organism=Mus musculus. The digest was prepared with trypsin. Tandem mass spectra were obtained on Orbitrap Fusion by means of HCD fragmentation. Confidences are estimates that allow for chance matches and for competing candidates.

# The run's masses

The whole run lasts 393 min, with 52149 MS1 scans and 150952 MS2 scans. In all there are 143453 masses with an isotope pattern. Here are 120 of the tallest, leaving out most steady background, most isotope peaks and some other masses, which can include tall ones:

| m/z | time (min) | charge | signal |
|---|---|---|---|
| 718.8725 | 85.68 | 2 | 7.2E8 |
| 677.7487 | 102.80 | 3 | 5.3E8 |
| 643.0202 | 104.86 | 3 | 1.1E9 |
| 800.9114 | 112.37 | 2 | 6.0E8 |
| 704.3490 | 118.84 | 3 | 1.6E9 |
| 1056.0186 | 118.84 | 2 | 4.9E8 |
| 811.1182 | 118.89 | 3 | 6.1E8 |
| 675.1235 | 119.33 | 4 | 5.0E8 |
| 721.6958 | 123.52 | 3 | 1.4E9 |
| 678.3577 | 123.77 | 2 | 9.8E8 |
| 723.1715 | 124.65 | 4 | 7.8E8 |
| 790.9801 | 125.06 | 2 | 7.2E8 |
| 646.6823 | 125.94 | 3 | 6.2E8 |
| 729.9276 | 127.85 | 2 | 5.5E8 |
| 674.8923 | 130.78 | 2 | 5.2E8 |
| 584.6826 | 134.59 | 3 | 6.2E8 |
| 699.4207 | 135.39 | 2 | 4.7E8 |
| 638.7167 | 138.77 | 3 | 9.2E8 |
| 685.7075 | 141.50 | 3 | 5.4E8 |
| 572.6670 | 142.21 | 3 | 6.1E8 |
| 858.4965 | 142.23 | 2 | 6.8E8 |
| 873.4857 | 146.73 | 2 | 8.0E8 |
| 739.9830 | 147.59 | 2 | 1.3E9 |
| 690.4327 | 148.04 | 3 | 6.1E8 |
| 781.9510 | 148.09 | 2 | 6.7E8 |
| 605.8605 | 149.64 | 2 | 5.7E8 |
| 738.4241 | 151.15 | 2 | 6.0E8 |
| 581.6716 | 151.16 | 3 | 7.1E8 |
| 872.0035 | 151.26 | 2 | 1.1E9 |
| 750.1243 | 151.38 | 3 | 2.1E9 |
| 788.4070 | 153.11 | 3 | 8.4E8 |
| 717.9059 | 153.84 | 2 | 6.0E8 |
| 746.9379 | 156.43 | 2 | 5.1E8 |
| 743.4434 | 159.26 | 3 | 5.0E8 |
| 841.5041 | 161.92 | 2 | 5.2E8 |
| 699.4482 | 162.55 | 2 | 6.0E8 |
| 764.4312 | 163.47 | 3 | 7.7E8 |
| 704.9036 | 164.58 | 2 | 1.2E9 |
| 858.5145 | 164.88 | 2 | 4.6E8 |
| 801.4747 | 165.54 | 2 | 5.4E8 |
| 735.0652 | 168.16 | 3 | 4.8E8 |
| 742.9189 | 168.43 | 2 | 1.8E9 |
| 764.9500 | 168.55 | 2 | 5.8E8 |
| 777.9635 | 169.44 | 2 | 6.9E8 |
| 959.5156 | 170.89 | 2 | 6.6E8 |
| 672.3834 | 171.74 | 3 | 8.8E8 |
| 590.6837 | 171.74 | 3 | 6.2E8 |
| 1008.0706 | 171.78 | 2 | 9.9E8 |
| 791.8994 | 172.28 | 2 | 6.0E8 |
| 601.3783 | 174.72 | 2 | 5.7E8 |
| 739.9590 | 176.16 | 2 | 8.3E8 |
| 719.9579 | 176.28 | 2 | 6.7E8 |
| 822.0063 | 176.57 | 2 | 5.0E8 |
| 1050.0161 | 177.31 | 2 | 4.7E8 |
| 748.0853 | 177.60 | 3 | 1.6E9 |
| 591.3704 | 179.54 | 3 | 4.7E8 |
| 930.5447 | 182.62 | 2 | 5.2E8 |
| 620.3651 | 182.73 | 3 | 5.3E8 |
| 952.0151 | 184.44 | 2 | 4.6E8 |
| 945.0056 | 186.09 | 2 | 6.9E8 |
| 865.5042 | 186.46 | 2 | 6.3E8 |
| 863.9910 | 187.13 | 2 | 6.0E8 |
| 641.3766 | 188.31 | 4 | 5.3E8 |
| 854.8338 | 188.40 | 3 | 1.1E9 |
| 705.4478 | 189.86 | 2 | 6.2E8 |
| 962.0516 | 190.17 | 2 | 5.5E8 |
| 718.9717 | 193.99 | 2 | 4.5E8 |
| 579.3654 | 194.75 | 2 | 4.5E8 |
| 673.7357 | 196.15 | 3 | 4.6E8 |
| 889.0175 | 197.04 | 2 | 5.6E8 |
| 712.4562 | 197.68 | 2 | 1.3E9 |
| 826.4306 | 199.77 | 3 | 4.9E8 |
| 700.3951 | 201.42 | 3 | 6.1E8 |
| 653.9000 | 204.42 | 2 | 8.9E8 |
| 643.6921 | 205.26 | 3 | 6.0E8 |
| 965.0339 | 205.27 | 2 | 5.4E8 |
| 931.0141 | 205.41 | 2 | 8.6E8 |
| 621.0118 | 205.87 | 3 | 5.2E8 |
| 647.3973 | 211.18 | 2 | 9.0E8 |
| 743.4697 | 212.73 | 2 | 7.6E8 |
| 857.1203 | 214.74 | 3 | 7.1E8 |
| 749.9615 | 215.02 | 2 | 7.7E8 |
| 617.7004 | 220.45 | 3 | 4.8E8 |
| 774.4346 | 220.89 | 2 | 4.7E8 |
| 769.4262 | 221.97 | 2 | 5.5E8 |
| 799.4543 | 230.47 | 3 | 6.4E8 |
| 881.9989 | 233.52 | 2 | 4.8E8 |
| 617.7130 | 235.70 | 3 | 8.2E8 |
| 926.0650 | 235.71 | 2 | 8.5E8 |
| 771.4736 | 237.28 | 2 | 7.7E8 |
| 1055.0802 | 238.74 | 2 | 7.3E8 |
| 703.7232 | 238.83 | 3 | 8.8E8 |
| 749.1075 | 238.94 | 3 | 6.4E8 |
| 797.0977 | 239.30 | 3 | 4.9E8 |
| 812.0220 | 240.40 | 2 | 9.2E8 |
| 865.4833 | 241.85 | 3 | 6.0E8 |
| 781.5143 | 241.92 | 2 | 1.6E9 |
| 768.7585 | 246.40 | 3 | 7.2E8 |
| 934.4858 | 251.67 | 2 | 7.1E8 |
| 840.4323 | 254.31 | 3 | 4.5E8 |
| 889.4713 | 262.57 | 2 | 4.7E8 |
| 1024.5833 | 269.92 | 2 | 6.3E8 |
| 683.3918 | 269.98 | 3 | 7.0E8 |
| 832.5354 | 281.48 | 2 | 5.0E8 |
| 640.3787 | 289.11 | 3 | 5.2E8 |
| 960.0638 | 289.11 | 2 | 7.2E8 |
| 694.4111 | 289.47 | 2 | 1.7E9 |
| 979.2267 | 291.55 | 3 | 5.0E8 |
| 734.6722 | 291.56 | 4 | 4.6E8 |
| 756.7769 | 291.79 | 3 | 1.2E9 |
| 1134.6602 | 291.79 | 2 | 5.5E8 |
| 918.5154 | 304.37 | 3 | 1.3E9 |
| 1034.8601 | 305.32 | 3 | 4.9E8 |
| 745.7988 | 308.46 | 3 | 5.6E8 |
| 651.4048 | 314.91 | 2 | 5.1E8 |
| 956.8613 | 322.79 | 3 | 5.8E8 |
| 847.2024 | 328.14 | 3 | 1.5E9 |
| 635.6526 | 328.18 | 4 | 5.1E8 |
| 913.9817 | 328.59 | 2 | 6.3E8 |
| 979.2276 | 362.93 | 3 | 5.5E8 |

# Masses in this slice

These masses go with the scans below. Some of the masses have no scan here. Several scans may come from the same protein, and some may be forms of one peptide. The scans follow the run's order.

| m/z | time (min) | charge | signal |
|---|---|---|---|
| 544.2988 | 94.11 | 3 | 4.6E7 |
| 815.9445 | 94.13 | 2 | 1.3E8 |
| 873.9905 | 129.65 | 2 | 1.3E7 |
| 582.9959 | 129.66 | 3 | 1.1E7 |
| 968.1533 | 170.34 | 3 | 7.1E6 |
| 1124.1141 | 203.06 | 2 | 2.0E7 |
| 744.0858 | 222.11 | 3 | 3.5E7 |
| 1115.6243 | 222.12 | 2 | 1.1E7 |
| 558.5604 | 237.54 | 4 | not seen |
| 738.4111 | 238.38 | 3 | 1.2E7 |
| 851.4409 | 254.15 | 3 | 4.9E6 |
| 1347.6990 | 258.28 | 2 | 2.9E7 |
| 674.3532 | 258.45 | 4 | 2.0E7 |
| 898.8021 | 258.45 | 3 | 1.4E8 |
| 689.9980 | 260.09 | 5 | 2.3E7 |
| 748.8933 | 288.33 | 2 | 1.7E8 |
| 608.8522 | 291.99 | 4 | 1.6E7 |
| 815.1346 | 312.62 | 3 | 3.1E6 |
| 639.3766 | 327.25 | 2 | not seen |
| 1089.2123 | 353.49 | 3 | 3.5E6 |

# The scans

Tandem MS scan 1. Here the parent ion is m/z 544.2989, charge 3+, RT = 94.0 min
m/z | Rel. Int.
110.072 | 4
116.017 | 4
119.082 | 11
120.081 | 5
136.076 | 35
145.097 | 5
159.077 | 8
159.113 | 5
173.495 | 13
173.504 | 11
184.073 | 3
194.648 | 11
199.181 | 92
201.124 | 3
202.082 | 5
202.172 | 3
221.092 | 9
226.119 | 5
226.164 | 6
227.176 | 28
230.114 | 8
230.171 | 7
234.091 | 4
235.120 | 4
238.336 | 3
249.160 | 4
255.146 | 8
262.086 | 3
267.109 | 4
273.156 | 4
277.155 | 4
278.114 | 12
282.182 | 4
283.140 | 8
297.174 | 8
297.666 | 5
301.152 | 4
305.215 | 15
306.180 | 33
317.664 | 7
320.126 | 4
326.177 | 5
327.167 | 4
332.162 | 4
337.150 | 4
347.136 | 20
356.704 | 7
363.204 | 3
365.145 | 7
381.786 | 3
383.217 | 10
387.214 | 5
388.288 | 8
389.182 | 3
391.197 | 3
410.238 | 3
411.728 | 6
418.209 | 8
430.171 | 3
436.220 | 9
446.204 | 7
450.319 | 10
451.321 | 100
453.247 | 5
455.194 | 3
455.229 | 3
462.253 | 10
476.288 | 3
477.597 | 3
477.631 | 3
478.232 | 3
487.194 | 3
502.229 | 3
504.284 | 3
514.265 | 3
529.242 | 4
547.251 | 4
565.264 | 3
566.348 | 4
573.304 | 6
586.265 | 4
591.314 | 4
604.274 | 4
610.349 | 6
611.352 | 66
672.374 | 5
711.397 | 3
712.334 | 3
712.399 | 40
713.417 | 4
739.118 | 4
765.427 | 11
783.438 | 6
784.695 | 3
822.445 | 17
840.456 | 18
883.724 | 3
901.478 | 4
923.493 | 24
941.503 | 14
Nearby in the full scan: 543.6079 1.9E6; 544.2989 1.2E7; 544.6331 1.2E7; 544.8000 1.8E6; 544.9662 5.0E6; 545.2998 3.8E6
Putative peptide: IIYGGSVTGATC[+57.0215]K[+304.2071] (confident)
Peaks accounted for: {"Y immonium": 136.076, "internal-TG": 159.077, "internal-GGS-H2O": 184.073, "a2": 199.181, "internal-VT": 201.124, "internal-GGS": 202.082, "internal-YG": 221.092, "y1 2+": 226.164, "b2": 227.176, "internal-TGA": 230.114, "internal-TC[+57.0215]-CO": 234.091, "internal-IY-CO": 249.160, "internal-TC[+57.0215]": 262.086, "internal-IY": 277.155, "internal-YGG": 278.114, "y2-NH3 2+": 297.666, "internal-GGSV": 301.152, "intact tag": 305.215, "y2 2+": 306.180, "y3 2+": 356.704, "internal-YGGS": 365.145, "y4-H2O 2+": 383.217, "internal-IYGG": 391.197, "y5-H2O 2+": 411.728, "y1": 451.321, "y6-H2O 2+": 462.253, "a5": 476.288, "b5": 504.284, "b6-H2O": 573.304, "b6": 591.314, "y2": 611.352, "b7-H2O": 672.374, "y3": 712.399, "y4-H2O": 765.427, "y4": 783.438, "y5-H2O": 822.445, "y5": 840.456, "b10-H2O": 901.478, "y6-H2O": 923.493, "y6": 941.503}

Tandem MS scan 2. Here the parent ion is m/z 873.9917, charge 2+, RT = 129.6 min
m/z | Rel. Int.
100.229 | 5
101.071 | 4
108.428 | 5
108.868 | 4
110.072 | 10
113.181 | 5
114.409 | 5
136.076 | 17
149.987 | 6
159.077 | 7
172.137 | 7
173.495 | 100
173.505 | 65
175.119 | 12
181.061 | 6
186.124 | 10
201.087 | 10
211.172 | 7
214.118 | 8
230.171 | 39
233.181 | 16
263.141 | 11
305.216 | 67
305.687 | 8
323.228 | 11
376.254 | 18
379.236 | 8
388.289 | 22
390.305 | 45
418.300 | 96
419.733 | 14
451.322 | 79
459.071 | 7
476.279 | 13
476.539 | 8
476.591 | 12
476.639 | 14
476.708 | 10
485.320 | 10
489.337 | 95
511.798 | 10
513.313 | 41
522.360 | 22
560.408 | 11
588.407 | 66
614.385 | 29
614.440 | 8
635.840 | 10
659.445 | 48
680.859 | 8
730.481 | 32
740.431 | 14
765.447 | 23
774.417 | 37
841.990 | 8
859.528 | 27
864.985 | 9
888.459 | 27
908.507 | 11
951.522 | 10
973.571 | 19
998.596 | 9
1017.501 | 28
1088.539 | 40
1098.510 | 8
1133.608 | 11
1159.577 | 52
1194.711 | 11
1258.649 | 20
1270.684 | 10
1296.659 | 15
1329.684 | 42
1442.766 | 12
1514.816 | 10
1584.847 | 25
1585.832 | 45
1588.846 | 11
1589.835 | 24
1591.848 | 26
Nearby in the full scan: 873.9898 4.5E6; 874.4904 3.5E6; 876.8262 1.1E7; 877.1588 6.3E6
Putative peptide: [+304.2071]-IAVAAQ[+0.9840]NC[+57.0215]YK[+304.2071] (confident)
Peaks accounted for: {"Y immonium": 136.076, "internal-AQ[+0.9840]": 201.087, "intact tag": 305.216, "a1": 390.305, "b1": 418.300, "y1": 451.322, "b2": 489.337, "a3": 560.408, "b3": 588.407, "y2": 614.385, "b4": 659.445, "b5": 730.481, "y3": 774.417, "b6": 859.528, "p-H2O 2+": 864.985, "y4": 888.459, "b7": 973.571, "y5": 1017.501, "y6": 1088.539, "b8": 1133.608, "y7": 1159.577, "y8": 1258.649, "b9": 1296.659, "y9": 1329.684}

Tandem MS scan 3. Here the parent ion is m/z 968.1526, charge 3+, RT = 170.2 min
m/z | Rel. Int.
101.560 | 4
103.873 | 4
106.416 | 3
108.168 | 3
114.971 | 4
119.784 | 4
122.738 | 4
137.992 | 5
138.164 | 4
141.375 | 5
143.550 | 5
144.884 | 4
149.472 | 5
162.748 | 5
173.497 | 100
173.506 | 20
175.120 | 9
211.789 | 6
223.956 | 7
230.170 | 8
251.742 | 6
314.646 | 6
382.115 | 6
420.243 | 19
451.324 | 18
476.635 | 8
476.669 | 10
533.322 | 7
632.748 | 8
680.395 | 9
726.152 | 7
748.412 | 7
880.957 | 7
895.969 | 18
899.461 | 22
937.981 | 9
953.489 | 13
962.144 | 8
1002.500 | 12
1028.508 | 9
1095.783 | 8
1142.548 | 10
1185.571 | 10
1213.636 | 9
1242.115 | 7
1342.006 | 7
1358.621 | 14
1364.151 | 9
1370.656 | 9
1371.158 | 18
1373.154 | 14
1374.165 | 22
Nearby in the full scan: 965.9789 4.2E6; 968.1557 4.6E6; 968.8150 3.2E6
Putative peptide: [+304.2071]-DIFAMDDK[+304.2071]SENEPIENEAAR (confident)
Peaks accounted for: {"y1": 175.120, "b1": 420.243, "b2": 533.322, "b3": 680.395, "b10 2+": 880.957, "y13 2+": 895.969, "y8": 899.461, "b11 2+": 937.981, "y14 2+": 953.489, "p-H2O 3+": 962.144, "b12 2+": 1002.500, "y9": 1028.508, "y10": 1142.548, "y18 2+": 1185.571, "y19 2+": 1242.115, "y12": 1358.621}

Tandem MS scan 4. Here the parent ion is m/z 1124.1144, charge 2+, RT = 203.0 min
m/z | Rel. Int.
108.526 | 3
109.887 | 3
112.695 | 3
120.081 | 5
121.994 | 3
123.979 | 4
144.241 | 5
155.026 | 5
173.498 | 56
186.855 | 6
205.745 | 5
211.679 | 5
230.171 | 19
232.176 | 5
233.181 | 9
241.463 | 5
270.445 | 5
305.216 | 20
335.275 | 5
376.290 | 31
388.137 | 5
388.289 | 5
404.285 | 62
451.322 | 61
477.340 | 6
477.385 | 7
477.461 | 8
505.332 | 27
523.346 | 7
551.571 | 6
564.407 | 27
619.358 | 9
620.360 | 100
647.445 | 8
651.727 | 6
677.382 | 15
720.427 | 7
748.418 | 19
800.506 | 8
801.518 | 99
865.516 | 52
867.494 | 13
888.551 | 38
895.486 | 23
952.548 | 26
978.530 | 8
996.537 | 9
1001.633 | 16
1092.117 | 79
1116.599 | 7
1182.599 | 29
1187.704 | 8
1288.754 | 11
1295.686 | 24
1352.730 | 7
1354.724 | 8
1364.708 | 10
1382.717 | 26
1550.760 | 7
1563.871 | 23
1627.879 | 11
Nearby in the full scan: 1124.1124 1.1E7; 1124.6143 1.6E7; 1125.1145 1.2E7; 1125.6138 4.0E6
Putative peptide: [+304.2071]-VTN[+0.9840]GAFTGEISPGM[+15.9949]IK[+304.2071] (possible); alternatively [+304.2071]-VTN[+0.9840]GAFTGEISP[+15.9949]GMIK[+304.2071] (possible)
Peaks accounted for under the best match: {"F immonium": 120.081, "intact tag": 305.216, "a1": 376.290, "b1": 404.285, "y1": 451.322, "a2": 477.340, "b2": 505.332, "y2": 564.407, "b3": 620.360, "y3-CH4SO": 647.445, "b4": 677.382, "a5": 720.427, "b5": 748.418, "y5-CH4SO": 801.518, "y5": 865.516, "a6": 867.494, "y6-CH4SO": 888.551, "b6": 895.486, "y6": 952.548, "b7-H2O": 978.530, "b7": 996.537, "y7-CH4SO": 1001.633, "p-CH4SO 2+": 1092.117, "b9": 1182.599, "y9-CH4SO": 1187.704, "y10-CH4SO": 1288.754, "b10": 1295.686, "a11": 1354.724, "b11-H2O": 1364.708, "b11": 1382.717, "y13-CH4SO": 1563.871, "y13": 1627.879}

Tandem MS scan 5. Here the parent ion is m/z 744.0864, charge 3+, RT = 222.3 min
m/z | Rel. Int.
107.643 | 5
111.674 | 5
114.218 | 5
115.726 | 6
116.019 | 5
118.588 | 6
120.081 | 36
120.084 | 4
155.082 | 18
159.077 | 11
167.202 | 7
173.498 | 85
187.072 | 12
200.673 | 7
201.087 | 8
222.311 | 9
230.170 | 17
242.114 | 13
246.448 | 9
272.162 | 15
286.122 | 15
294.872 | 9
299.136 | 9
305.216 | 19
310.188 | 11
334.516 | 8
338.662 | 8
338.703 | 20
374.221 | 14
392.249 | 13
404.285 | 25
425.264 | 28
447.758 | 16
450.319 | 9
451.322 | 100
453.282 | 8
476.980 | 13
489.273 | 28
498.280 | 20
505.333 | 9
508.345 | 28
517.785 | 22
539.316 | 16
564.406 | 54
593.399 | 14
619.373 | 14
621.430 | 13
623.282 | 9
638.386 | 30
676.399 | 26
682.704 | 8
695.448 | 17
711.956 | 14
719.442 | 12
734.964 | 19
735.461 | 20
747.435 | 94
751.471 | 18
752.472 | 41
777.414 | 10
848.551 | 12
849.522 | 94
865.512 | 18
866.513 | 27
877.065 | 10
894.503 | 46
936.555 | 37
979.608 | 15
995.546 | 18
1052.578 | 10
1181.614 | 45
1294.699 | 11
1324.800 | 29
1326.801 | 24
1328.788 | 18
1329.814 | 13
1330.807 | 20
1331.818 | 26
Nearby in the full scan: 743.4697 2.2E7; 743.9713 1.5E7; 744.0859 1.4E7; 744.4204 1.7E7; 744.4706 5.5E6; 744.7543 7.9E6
Putative peptide: [+304.2071]-VTNGAFTGEISPGMIK[+304.2071] (confident)
Peaks accounted for: {"F immonium": 120.081, "internal-PG": 155.082, "internal-TG": 159.077, "internal-GE": 187.072, "internal-SPG": 242.114, "internal-PGM": 286.122, "intact tag": 305.216, "b1": 404.285, "y5 2+": 425.264, "y1": 451.322, "b2": 505.333, "y2": 564.406, "b3": 619.373, "b4": 676.399, "y3": 695.448, "a5": 719.442, "b5": 747.435, "y4": 752.472, "y5": 849.522, "a6": 866.513, "b6": 894.503, "y6": 936.555, "b7": 995.546, "b8": 1052.578, "b9": 1181.614, "b10": 1294.699}
Probable second peptide in the scan: [+304.2071]-SFVLNLGK[+304.2071]/2 at m/z 743.47, with y2 508.345, b2 539.316, y3 621.430, b3 638.386, b4 751.471, y5 848.551, b5 865.512

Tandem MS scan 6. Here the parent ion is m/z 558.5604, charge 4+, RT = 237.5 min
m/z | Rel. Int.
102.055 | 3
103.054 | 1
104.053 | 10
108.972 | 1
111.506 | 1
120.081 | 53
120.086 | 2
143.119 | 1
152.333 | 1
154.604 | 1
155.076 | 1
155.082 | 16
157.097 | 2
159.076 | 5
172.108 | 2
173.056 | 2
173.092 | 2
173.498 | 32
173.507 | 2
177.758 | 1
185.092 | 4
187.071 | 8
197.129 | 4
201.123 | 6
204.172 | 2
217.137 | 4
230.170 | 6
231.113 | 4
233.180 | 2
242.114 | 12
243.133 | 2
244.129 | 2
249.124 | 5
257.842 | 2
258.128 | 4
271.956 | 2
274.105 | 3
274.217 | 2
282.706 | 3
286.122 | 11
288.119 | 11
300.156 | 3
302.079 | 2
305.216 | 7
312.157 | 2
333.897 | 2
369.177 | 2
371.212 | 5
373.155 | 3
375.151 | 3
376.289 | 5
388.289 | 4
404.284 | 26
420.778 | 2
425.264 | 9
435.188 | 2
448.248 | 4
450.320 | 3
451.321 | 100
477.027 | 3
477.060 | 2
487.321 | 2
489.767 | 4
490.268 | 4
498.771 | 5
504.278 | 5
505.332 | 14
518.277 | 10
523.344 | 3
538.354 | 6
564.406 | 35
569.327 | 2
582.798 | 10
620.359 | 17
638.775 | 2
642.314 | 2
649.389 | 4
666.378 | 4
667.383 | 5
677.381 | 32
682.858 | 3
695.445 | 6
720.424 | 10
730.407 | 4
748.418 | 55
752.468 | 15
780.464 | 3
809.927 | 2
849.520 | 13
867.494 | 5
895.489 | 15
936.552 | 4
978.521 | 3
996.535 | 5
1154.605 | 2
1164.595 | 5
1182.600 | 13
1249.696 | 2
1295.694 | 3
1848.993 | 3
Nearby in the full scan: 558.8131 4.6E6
Relative to scan 5, this peptide measures about 0.98 Da heavier. The peaks in common include scan 5's b2, y1, y2, y3, y4, y5, y5 2+ and y6. Moved by the same mass: that scan's b3 to 620.359, b4 to 677.381, b5 to 748.418, b6 to 895.489, b7 to 996.535.
Putative peptide: [+304.2071]-VTN[+0.9840]GAFTGEISPGMIK[+304.2071] (confident)
Peaks accounted for: {"E immonium": 102.055, "M immonium": 104.053, "F immonium": 120.081, "internal-PG": 155.082, "internal-SP-CO": 157.097, "internal-TG": 159.076, "internal-N[+0.9840]G": 173.056, "internal-SP": 185.092, "internal-GE": 187.071, "internal-IS": 201.123, "internal-FT-H2O": 231.113, "internal-SPG": 242.114, "internal-EI": 243.133, "internal-FT": 249.124, "internal-TN[+0.9840]G": 274.105, "y2 2+": 282.706, "internal-PGM": 286.122, "internal-TGE": 288.119, "internal-GEI": 300.156, "intact tag": 305.216, "internal-SPGM": 373.155, "a1": 376.289, "b1": 404.284, "y5 2+": 425.264, "internal-FTGE": 435.188, "y1": 451.321, "b2-H2O": 487.321, "b2": 505.332, "y2": 564.406, "b3": 620.359, "a4": 649.389, "b4": 677.381, "y3": 695.445, "a5": 720.424, "b5-H2O": 730.407, "b5": 748.418, "y4": 752.468, "y5": 849.520, "a6": 867.494, "b6": 895.489, "y6": 936.552, "b7-H2O": 978.521, "b7": 996.535, "a9": 1154.605, "b9-H2O": 1164.595, "b9": 1182.600, "b10": 1295.694}

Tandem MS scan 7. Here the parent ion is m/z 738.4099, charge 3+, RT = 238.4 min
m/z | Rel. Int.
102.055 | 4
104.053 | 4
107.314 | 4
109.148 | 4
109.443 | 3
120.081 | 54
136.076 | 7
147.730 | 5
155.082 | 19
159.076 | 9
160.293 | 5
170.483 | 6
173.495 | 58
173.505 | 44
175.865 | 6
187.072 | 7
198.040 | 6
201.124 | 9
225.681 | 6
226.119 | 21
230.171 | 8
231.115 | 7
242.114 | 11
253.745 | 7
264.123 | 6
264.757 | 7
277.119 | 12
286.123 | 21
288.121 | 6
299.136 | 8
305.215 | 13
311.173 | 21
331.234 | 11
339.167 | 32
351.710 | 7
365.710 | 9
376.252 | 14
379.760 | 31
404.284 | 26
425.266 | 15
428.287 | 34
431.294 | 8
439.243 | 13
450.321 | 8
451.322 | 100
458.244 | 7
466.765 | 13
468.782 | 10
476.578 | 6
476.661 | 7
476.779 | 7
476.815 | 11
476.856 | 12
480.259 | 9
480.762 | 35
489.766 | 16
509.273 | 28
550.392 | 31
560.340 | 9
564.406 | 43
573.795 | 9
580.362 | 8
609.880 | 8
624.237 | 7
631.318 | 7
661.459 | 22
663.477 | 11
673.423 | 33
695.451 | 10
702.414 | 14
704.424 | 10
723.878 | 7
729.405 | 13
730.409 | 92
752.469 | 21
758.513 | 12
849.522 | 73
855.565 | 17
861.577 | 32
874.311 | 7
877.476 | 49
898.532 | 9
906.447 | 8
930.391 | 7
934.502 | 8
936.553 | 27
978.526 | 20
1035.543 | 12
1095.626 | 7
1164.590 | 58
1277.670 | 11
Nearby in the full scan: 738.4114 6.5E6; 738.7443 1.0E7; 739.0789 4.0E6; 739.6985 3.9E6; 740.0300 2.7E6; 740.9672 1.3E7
Against scan 5, the neutral mass is about 17.03 Da lighter. Recurring here: that scan's b1, y1, y2, y3, y4, y5, y5 2+ and y6. Moved by the same mass: scan 5's b5 to 730.409, b6 to 877.476, b7 to 978.526, b8 to 1035.543, b9 to 1164.590.
Putative peptide: [+304.2071]-VTN[-17.0265]GAFTGEISPGMIK[+304.2071] (likely)
Peaks accounted for: {"E immonium": 102.055, "M immonium": 104.053, "F immonium": 120.081, "internal-SPG": 242.114, "internal-PGM": 286.123, "internal-TGE": 288.121, "intact tag": 305.215, "b1": 404.284, "y5 2+": 425.266, "y1": 451.322, "y6 2+": 468.782, "y2": 564.406, "y3": 695.451, "a5": 702.414, "b5": 730.409, "y4": 752.469, "y5": 849.522, "b6": 877.476, "y6": 936.553, "b7": 978.526, "b8": 1035.543, "b9": 1164.590, "b10": 1277.670}

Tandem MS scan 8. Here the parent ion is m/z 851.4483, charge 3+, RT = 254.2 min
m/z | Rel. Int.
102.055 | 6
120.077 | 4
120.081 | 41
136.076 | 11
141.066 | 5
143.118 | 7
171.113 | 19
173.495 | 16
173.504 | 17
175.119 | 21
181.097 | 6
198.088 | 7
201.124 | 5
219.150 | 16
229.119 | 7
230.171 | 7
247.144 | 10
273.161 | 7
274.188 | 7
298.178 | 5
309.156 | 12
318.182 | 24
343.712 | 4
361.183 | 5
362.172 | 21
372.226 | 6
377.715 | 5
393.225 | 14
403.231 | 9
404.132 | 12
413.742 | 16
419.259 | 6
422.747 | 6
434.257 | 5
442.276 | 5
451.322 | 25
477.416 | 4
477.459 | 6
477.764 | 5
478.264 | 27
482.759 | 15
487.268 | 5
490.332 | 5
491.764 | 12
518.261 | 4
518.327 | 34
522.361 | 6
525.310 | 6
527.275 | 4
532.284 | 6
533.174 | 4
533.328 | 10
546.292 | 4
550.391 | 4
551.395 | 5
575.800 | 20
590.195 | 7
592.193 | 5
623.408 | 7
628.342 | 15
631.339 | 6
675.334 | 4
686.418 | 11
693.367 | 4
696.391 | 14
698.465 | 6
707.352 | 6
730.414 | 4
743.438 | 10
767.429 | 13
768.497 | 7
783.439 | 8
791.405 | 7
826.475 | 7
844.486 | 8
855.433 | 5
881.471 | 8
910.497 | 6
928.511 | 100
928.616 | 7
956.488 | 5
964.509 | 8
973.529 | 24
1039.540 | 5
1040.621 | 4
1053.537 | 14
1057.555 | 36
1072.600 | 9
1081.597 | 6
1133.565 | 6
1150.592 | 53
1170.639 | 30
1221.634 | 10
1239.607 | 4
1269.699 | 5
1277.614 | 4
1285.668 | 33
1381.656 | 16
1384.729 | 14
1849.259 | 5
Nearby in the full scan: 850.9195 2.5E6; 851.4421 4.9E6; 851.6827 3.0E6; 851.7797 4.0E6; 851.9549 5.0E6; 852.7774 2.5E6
Putative peptide: [+304.2071]-NVPAGTEVVC[+57.0215]APPTAYIDFAR (confident)
Peaks accounted for: {"E immonium": 102.055, "F immonium": 120.081, "Y immonium": 136.076, "y1": 175.119, "y3": 393.225, "b1": 419.259, "a2": 490.332, "b2": 518.327, "y9 2+": 527.275, "internal-PTAYI": 546.292, "y10 2+": 575.800, "b4": 686.418, "b5": 743.438, "b6-H2O": 826.475, "b6": 844.486, "y7": 855.433, "y8": 956.488, "b7": 973.529, "y9": 1053.537, "b8": 1072.600, "y10-NH3": 1133.565, "y10": 1150.592, "y11": 1221.634, "y12": 1381.656, "b11-H2O": 1384.729}

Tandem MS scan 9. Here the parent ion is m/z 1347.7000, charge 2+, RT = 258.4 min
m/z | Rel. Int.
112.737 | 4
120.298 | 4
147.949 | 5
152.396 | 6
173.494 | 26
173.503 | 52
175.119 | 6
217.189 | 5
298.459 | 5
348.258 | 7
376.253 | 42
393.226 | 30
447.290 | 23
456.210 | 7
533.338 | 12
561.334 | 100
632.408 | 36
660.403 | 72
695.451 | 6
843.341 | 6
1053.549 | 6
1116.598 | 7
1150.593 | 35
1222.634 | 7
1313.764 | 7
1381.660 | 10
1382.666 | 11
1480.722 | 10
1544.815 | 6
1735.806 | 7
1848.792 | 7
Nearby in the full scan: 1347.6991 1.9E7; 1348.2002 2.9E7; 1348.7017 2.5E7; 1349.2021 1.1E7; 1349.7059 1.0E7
Relative to scan 8, this peptide measures about 142.06 Da heavier. Recurring here: scan 8's y1, y3, y9, y10 and y12. Moved by the same mass: that scan's b1 to 561.334 (b3 here), b2 to 660.403 (b4 here).
Putative peptide: [+304.2071]-AANVPAGTEVVC[+57.0215]APPTAYIDFAR (probable)
Peaks accounted for: {"y1": 175.119, "a1": 348.258, "b1": 376.253, "y3": 393.226, "b2": 447.290, "internal-PAGTE": 456.210, "a3": 533.338, "b3": 561.334, "a4": 632.408, "b4": 660.403, "y9": 1053.549, "y10": 1150.593, "y12": 1381.660, "y12 isotope": 1382.666, "y13": 1480.722, "b13": 1544.815}

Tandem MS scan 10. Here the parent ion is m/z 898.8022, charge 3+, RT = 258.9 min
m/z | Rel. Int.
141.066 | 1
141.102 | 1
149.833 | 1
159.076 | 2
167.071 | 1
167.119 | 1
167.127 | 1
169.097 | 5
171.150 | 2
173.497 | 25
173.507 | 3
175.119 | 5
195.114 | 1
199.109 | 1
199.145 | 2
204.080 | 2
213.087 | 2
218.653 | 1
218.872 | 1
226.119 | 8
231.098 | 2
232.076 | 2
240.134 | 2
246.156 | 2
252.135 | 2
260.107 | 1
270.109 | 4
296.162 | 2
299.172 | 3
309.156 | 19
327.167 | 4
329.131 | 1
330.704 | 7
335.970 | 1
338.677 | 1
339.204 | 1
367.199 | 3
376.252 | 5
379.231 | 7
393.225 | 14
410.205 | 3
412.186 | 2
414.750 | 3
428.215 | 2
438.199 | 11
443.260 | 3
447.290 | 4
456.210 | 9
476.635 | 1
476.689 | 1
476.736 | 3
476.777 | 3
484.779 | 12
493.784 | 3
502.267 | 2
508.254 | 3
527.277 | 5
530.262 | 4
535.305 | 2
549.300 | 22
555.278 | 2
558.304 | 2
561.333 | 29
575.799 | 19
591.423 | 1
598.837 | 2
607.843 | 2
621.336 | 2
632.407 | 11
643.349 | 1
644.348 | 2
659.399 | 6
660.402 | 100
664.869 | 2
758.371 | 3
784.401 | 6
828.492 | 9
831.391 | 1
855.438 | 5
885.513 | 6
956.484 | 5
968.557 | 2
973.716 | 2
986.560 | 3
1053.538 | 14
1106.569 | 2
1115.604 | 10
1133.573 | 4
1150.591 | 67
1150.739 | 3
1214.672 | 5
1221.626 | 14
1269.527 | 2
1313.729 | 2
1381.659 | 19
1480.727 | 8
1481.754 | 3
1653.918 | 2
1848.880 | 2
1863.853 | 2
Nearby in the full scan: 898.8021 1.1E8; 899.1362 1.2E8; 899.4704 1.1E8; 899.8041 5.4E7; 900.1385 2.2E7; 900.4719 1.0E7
The same neutral mass as scan 9, at another charge. Shared peaks include that scan's b3, b4, y1, y3, y9, y10, y12 and y13.
Putative peptide: [+304.2071]-AANVPAGTEVVC[+57.0215]APPTAYIDFAR (confident)
Peaks accounted for: {"internal-GT-H2O": 141.066, "internal-PA-CO": 141.102, "internal-GT": 159.076, "internal-PP-CO": 167.119, "internal-PA": 169.097, "internal-VV-CO": 171.150, "y1": 175.119, "internal-PP": 195.114, "internal-PT": 199.109, "internal-VV": 199.145, "internal-C[+57.0215]A-CO": 204.080, "internal-TE-H2O": 213.087, "internal-PAG": 226.119, "internal-TE": 231.098, "internal-C[+57.0215]A": 232.076, "y2": 246.156, "internal-VC[+57.0215]": 260.107, "internal-PPT": 296.162, "internal-PAGT": 327.167, "internal-C[+57.0215]AP": 329.131, "internal-APPT": 367.199, "b1": 376.252, "y3": 393.225, "b2": 447.290, "internal-PAGTE": 456.210, "y4": 508.254, "y9 2+": 527.277, "internal-PPTAY": 530.262, "internal-PAGTEV": 555.278, "b3": 561.333, "y10 2+": 575.799, "y5": 621.336, "a4": 632.407, "internal-PPTAYI": 643.349, "b4": 660.402, "y6": 784.401, "b6": 828.492, "y7": 855.438, "b7": 885.513, "y8": 956.484, "b8-H2O": 968.557, "b8": 986.560, "y9": 1053.538, "b9": 1115.604, "y10-NH3": 1133.573, "y10": 1150.591, "b10": 1214.672, "y11": 1221.626, "b11": 1313.729, "y12": 1381.659, "y13": 1480.727}

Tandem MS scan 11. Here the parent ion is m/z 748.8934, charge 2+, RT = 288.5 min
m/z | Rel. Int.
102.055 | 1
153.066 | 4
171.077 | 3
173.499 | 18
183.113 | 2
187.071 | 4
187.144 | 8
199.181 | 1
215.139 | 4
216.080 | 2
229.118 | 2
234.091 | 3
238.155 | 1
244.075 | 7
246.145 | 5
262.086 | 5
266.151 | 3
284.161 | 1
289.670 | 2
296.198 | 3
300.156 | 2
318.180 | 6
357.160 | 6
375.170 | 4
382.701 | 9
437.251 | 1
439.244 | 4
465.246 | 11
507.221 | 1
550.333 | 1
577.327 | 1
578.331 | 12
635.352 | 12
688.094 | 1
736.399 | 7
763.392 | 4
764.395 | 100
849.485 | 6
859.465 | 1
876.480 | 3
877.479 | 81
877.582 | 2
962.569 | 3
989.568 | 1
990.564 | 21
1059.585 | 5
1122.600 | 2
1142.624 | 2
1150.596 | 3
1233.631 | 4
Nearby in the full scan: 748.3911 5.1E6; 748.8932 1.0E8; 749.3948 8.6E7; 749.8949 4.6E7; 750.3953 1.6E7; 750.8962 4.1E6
Putative peptide: [+304.2071]-C[+57.0215]LGELIC[+57.0215]TLN (confident)
Peaks accounted for: {"E immonium": 102.055, "internal-GE": 187.071, "internal-TL-CO": 187.144, "internal-TL": 215.139, "y2-NH3": 229.118, "internal-C[+57.0215]T-CO": 234.091, "internal-C[+57.0215]T-H2O": 244.075, "y2": 246.145, "internal-C[+57.0215]T": 262.086, "internal-LGE": 300.156, "internal-IC[+57.0215]T-H2O": 357.160, "internal-IC[+57.0215]T": 375.170, "a1": 437.251, "b1": 465.246, "y4": 507.221, "a2": 550.333, "b2": 578.331, "b3": 635.352, "a4": 736.399, "b4": 764.395, "a5": 849.485, "b5-H2O": 859.465, "b5": 877.479, "a6": 962.569, "b6": 990.564, "a7": 1122.600, "b7": 1150.596, "b8-H2O": 1233.631}

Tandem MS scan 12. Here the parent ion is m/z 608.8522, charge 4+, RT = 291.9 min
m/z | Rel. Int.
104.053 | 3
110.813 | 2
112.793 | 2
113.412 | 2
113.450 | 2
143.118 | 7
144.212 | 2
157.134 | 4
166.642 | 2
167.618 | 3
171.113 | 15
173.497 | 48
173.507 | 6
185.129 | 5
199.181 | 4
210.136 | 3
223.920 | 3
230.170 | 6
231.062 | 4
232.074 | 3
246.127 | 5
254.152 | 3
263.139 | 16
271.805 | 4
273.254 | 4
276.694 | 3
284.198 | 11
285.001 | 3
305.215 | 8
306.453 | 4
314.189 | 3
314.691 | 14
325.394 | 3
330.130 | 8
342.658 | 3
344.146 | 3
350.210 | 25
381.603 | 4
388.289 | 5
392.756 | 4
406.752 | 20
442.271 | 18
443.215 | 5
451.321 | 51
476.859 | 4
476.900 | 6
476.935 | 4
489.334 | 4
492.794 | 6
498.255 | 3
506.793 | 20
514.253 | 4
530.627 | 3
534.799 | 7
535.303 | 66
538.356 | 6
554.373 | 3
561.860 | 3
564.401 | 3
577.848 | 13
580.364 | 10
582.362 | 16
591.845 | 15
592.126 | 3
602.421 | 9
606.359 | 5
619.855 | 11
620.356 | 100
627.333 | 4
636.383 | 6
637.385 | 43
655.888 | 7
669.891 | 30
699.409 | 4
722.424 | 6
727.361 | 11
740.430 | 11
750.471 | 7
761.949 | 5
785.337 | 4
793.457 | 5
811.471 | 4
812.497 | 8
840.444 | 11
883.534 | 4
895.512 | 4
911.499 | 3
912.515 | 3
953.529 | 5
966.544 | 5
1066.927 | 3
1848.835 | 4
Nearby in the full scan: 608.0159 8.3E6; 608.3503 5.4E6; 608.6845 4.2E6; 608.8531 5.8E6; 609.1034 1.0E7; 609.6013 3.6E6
Putative peptide: [+304.2071]-VSHALAEGLGVIAC[+57.0215]IGEK[+304.2071] (confident)
Peaks accounted for: {"internal-GL-CO": 143.118, "internal-AL-CO": 157.134, "internal-GL": 171.113, "internal-AL": 185.129, "internal-AC[+57.0215]": 232.074, "internal-VIA": 284.198, "intact tag": 305.215, "b3 2+": 314.691, "b4 2+": 350.210, "b5 2+": 406.752, "b6 2+": 442.271, "y1": 451.321, "b7 2+": 506.793, "b8 2+": 535.303, "y2": 580.364, "b9 2+": 591.845, "b10 2+": 620.356, "y3": 637.385, "b11 2+": 669.891, "b4": 699.409, "y4": 750.471, "b13 2+": 761.949, "p 3+": 811.471, "b5": 812.497, "b6": 883.534}

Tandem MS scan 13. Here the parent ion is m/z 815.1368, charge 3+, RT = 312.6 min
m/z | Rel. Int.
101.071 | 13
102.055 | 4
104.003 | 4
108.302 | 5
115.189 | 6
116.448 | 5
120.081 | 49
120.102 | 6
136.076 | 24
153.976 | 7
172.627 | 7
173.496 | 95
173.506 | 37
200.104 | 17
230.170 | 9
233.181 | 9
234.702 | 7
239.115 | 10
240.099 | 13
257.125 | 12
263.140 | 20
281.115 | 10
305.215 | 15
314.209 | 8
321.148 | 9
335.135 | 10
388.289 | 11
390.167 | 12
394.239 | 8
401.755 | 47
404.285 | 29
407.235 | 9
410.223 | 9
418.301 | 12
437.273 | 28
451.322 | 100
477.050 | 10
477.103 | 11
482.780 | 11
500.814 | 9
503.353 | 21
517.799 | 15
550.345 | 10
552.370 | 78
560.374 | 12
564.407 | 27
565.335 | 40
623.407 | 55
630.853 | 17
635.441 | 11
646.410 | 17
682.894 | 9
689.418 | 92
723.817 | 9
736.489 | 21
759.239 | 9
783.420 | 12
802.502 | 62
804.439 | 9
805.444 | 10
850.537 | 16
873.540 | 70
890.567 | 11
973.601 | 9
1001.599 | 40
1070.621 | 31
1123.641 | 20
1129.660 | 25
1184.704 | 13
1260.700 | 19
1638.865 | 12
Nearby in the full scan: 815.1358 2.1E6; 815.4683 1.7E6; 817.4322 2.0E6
Putative peptide: [+304.2071]-VVGELAQQMIGYNLATK[+304.2071] (confident)
Peaks accounted for: {"Q immonium": 101.071, "E immonium": 102.055, "Y immonium": 136.076, "internal-AQ": 200.104, "internal-QQ": 257.125, "intact tag": 305.215, "internal-GYN": 335.135, "b1": 404.285, "y1": 451.322, "b2": 503.353, "y2": 552.370, "b3": 560.374, "y3": 623.407, "b4": 689.418, "y4": 736.489, "b5": 802.502, "y5": 850.537, "b6": 873.540, "a7": 973.601, "b7": 1001.599, "y7": 1070.621, "b8": 1129.660, "b9": 1260.700}

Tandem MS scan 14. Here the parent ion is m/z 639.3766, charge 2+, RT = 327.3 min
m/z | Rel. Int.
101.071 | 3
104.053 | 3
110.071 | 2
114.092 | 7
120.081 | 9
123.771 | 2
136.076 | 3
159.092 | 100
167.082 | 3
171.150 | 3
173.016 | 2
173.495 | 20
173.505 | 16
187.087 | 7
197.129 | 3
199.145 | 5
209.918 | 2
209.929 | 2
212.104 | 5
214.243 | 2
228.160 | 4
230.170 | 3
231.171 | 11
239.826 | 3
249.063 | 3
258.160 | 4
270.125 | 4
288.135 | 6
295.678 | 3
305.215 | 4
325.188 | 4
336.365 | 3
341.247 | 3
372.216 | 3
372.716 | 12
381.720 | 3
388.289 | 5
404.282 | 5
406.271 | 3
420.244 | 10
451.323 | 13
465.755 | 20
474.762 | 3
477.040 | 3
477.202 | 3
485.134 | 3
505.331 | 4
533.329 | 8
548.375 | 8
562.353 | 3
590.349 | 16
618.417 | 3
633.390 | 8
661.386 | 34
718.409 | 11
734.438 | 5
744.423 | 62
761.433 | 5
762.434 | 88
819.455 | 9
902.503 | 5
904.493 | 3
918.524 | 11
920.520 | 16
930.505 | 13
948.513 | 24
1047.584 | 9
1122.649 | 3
Putative peptide: [+304.2071]-DLGATWVVL (confident)
Peaks accounted for: {"y1-H2O": 114.092, "W immonium": 159.092, "internal-VV-CO": 171.150, "internal-VV": 199.145, "y2": 231.171, "internal-TW-H2O": 270.125, "internal-TW": 288.135, "intact tag": 305.215, "b1": 420.244, "a2": 505.331, "b2": 533.329, "a3": 562.353, "b3": 590.349, "a4": 633.390, "b4": 661.386, "a5": 734.438, "b5-H2O": 744.423, "b5": 762.434, "a6": 920.520, "b6-H2O": 930.505, "b6": 948.513, "b7": 1047.584}

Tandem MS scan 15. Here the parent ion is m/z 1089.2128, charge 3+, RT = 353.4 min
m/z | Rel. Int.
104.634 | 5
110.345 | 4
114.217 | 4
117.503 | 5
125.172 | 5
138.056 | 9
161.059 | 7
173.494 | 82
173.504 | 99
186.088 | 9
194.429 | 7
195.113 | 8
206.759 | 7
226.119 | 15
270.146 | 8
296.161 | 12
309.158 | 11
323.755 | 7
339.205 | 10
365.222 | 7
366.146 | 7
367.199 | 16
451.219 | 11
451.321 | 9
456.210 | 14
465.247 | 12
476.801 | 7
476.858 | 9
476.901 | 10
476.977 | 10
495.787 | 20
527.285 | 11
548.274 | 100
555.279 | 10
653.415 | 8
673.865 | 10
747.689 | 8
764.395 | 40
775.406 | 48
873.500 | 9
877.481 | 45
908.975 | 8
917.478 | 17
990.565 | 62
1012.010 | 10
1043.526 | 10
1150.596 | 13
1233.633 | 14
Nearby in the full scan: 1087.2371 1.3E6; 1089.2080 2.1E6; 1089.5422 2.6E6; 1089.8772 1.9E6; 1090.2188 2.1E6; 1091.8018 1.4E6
Against scan 11, this peptide measures about 1768.84 Da heavier. The peaks in common include that scan's b1, b4, b5, b6 and b7.
Putative peptide: [+304.2071]-C[+57.0215]LGELIC[+57.0215]TLNAANVPAGTEVVC[+57.0215]APPTAY (probable)
Peaks accounted for: {"internal-PAG": 226.119, "internal-PTA": 270.146, "internal-PPT": 296.161, "internal-APPT": 367.199, "y4": 451.219, "internal-PAGTE": 456.210, "b1": 465.247, "y5": 548.274, "internal-PAGTEV": 555.279, "b4": 764.395, "b5": 877.481, "b6": 990.565, "b7": 1150.596, "b8-H2O": 1233.633}

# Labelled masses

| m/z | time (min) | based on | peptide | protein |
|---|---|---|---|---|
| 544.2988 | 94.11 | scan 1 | IIYGGSVTGATC[+57.0215]K[+304.2071] | Tpi1 |
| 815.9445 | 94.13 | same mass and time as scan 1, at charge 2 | IIYGGSVTGATC[+57.0215]K[+304.2071] | Tpi1 |
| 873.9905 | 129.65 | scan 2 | [+304.2071]-IAVAAQ[+0.9840]NC[+57.0215]YK[+304.2071] | Tpi1 |
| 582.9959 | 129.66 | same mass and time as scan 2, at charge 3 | [+304.2071]-IAVAAQ[+0.9840]NC[+57.0215]YK[+304.2071] | Tpi1 |
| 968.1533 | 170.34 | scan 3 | [+304.2071]-DIFAMDDK[+304.2071]SENEPIENEAAR | Suclg2 |
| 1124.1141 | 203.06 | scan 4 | [+304.2071]-VTN[+0.9840]GAFTGEISPGM[+15.9949]IK[+304.2071] (site uncertain) | Tpi1 |
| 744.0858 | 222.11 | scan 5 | [+304.2071]-VTNGAFTGEISPGMIK[+304.2071] | Tpi1 |
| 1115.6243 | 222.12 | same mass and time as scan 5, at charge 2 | [+304.2071]-VTNGAFTGEISPGMIK[+304.2071] | Tpi1 |
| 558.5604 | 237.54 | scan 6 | [+304.2071]-VTN[+0.9840]GAFTGEISPGMIK[+304.2071] | Tpi1 |
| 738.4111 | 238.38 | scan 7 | [+304.2071]-VTN[-17.0265]GAFTGEISPGMIK[+304.2071] (uncertain) | Tpi1, if the peptide is right |
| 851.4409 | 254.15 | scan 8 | [+304.2071]-NVPAGTEVVC[+57.0215]APPTAYIDFAR | Tpi1 |
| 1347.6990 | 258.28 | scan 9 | [+304.2071]-AANVPAGTEVVC[+57.0215]APPTAYIDFAR | Tpi1 |
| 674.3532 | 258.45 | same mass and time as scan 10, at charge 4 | [+304.2071]-AANVPAGTEVVC[+57.0215]APPTAYIDFAR | Tpi1 |
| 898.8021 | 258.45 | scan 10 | [+304.2071]-AANVPAGTEVVC[+57.0215]APPTAYIDFAR | Tpi1 |
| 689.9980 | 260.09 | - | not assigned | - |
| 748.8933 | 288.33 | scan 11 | [+304.2071]-C[+57.0215]LGELIC[+57.0215]TLN | Tpi1 |
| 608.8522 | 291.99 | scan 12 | [+304.2071]-VSHALAEGLGVIAC[+57.0215]IGEK[+304.2071] | Tpi1 |
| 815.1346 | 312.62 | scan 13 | [+304.2071]-VVGELAQQMIGYNLATK[+304.2071] | Suclg2 |
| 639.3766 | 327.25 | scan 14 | [+304.2071]-DLGATWVVL | Tpi1 |
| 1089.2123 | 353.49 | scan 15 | [+304.2071]-C[+57.0215]LGELIC[+57.0215]TLNAANVPAGTEVVC[+57.0215]APPTAY | Tpi1 |

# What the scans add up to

- Scans 1, 2, 4, 5, 6, 8, 9, 10, 11, 12, 14 and 15: 9 peptides of Triosephosphate isomerase (Tpi1, P17751). These scans cover residues 21-53, 60-94, 114-131 and 207-219 of its 249 residues. Scan 7 may belong here too.
- Scans 3 and 13: 2 peptides of Succinate--CoA ligase [GDP-forming] subunit beta, mitochondrial (Suclg2, Q9Z2I8). These scans cover residues 113-129 and 273-292 of its 433 residues.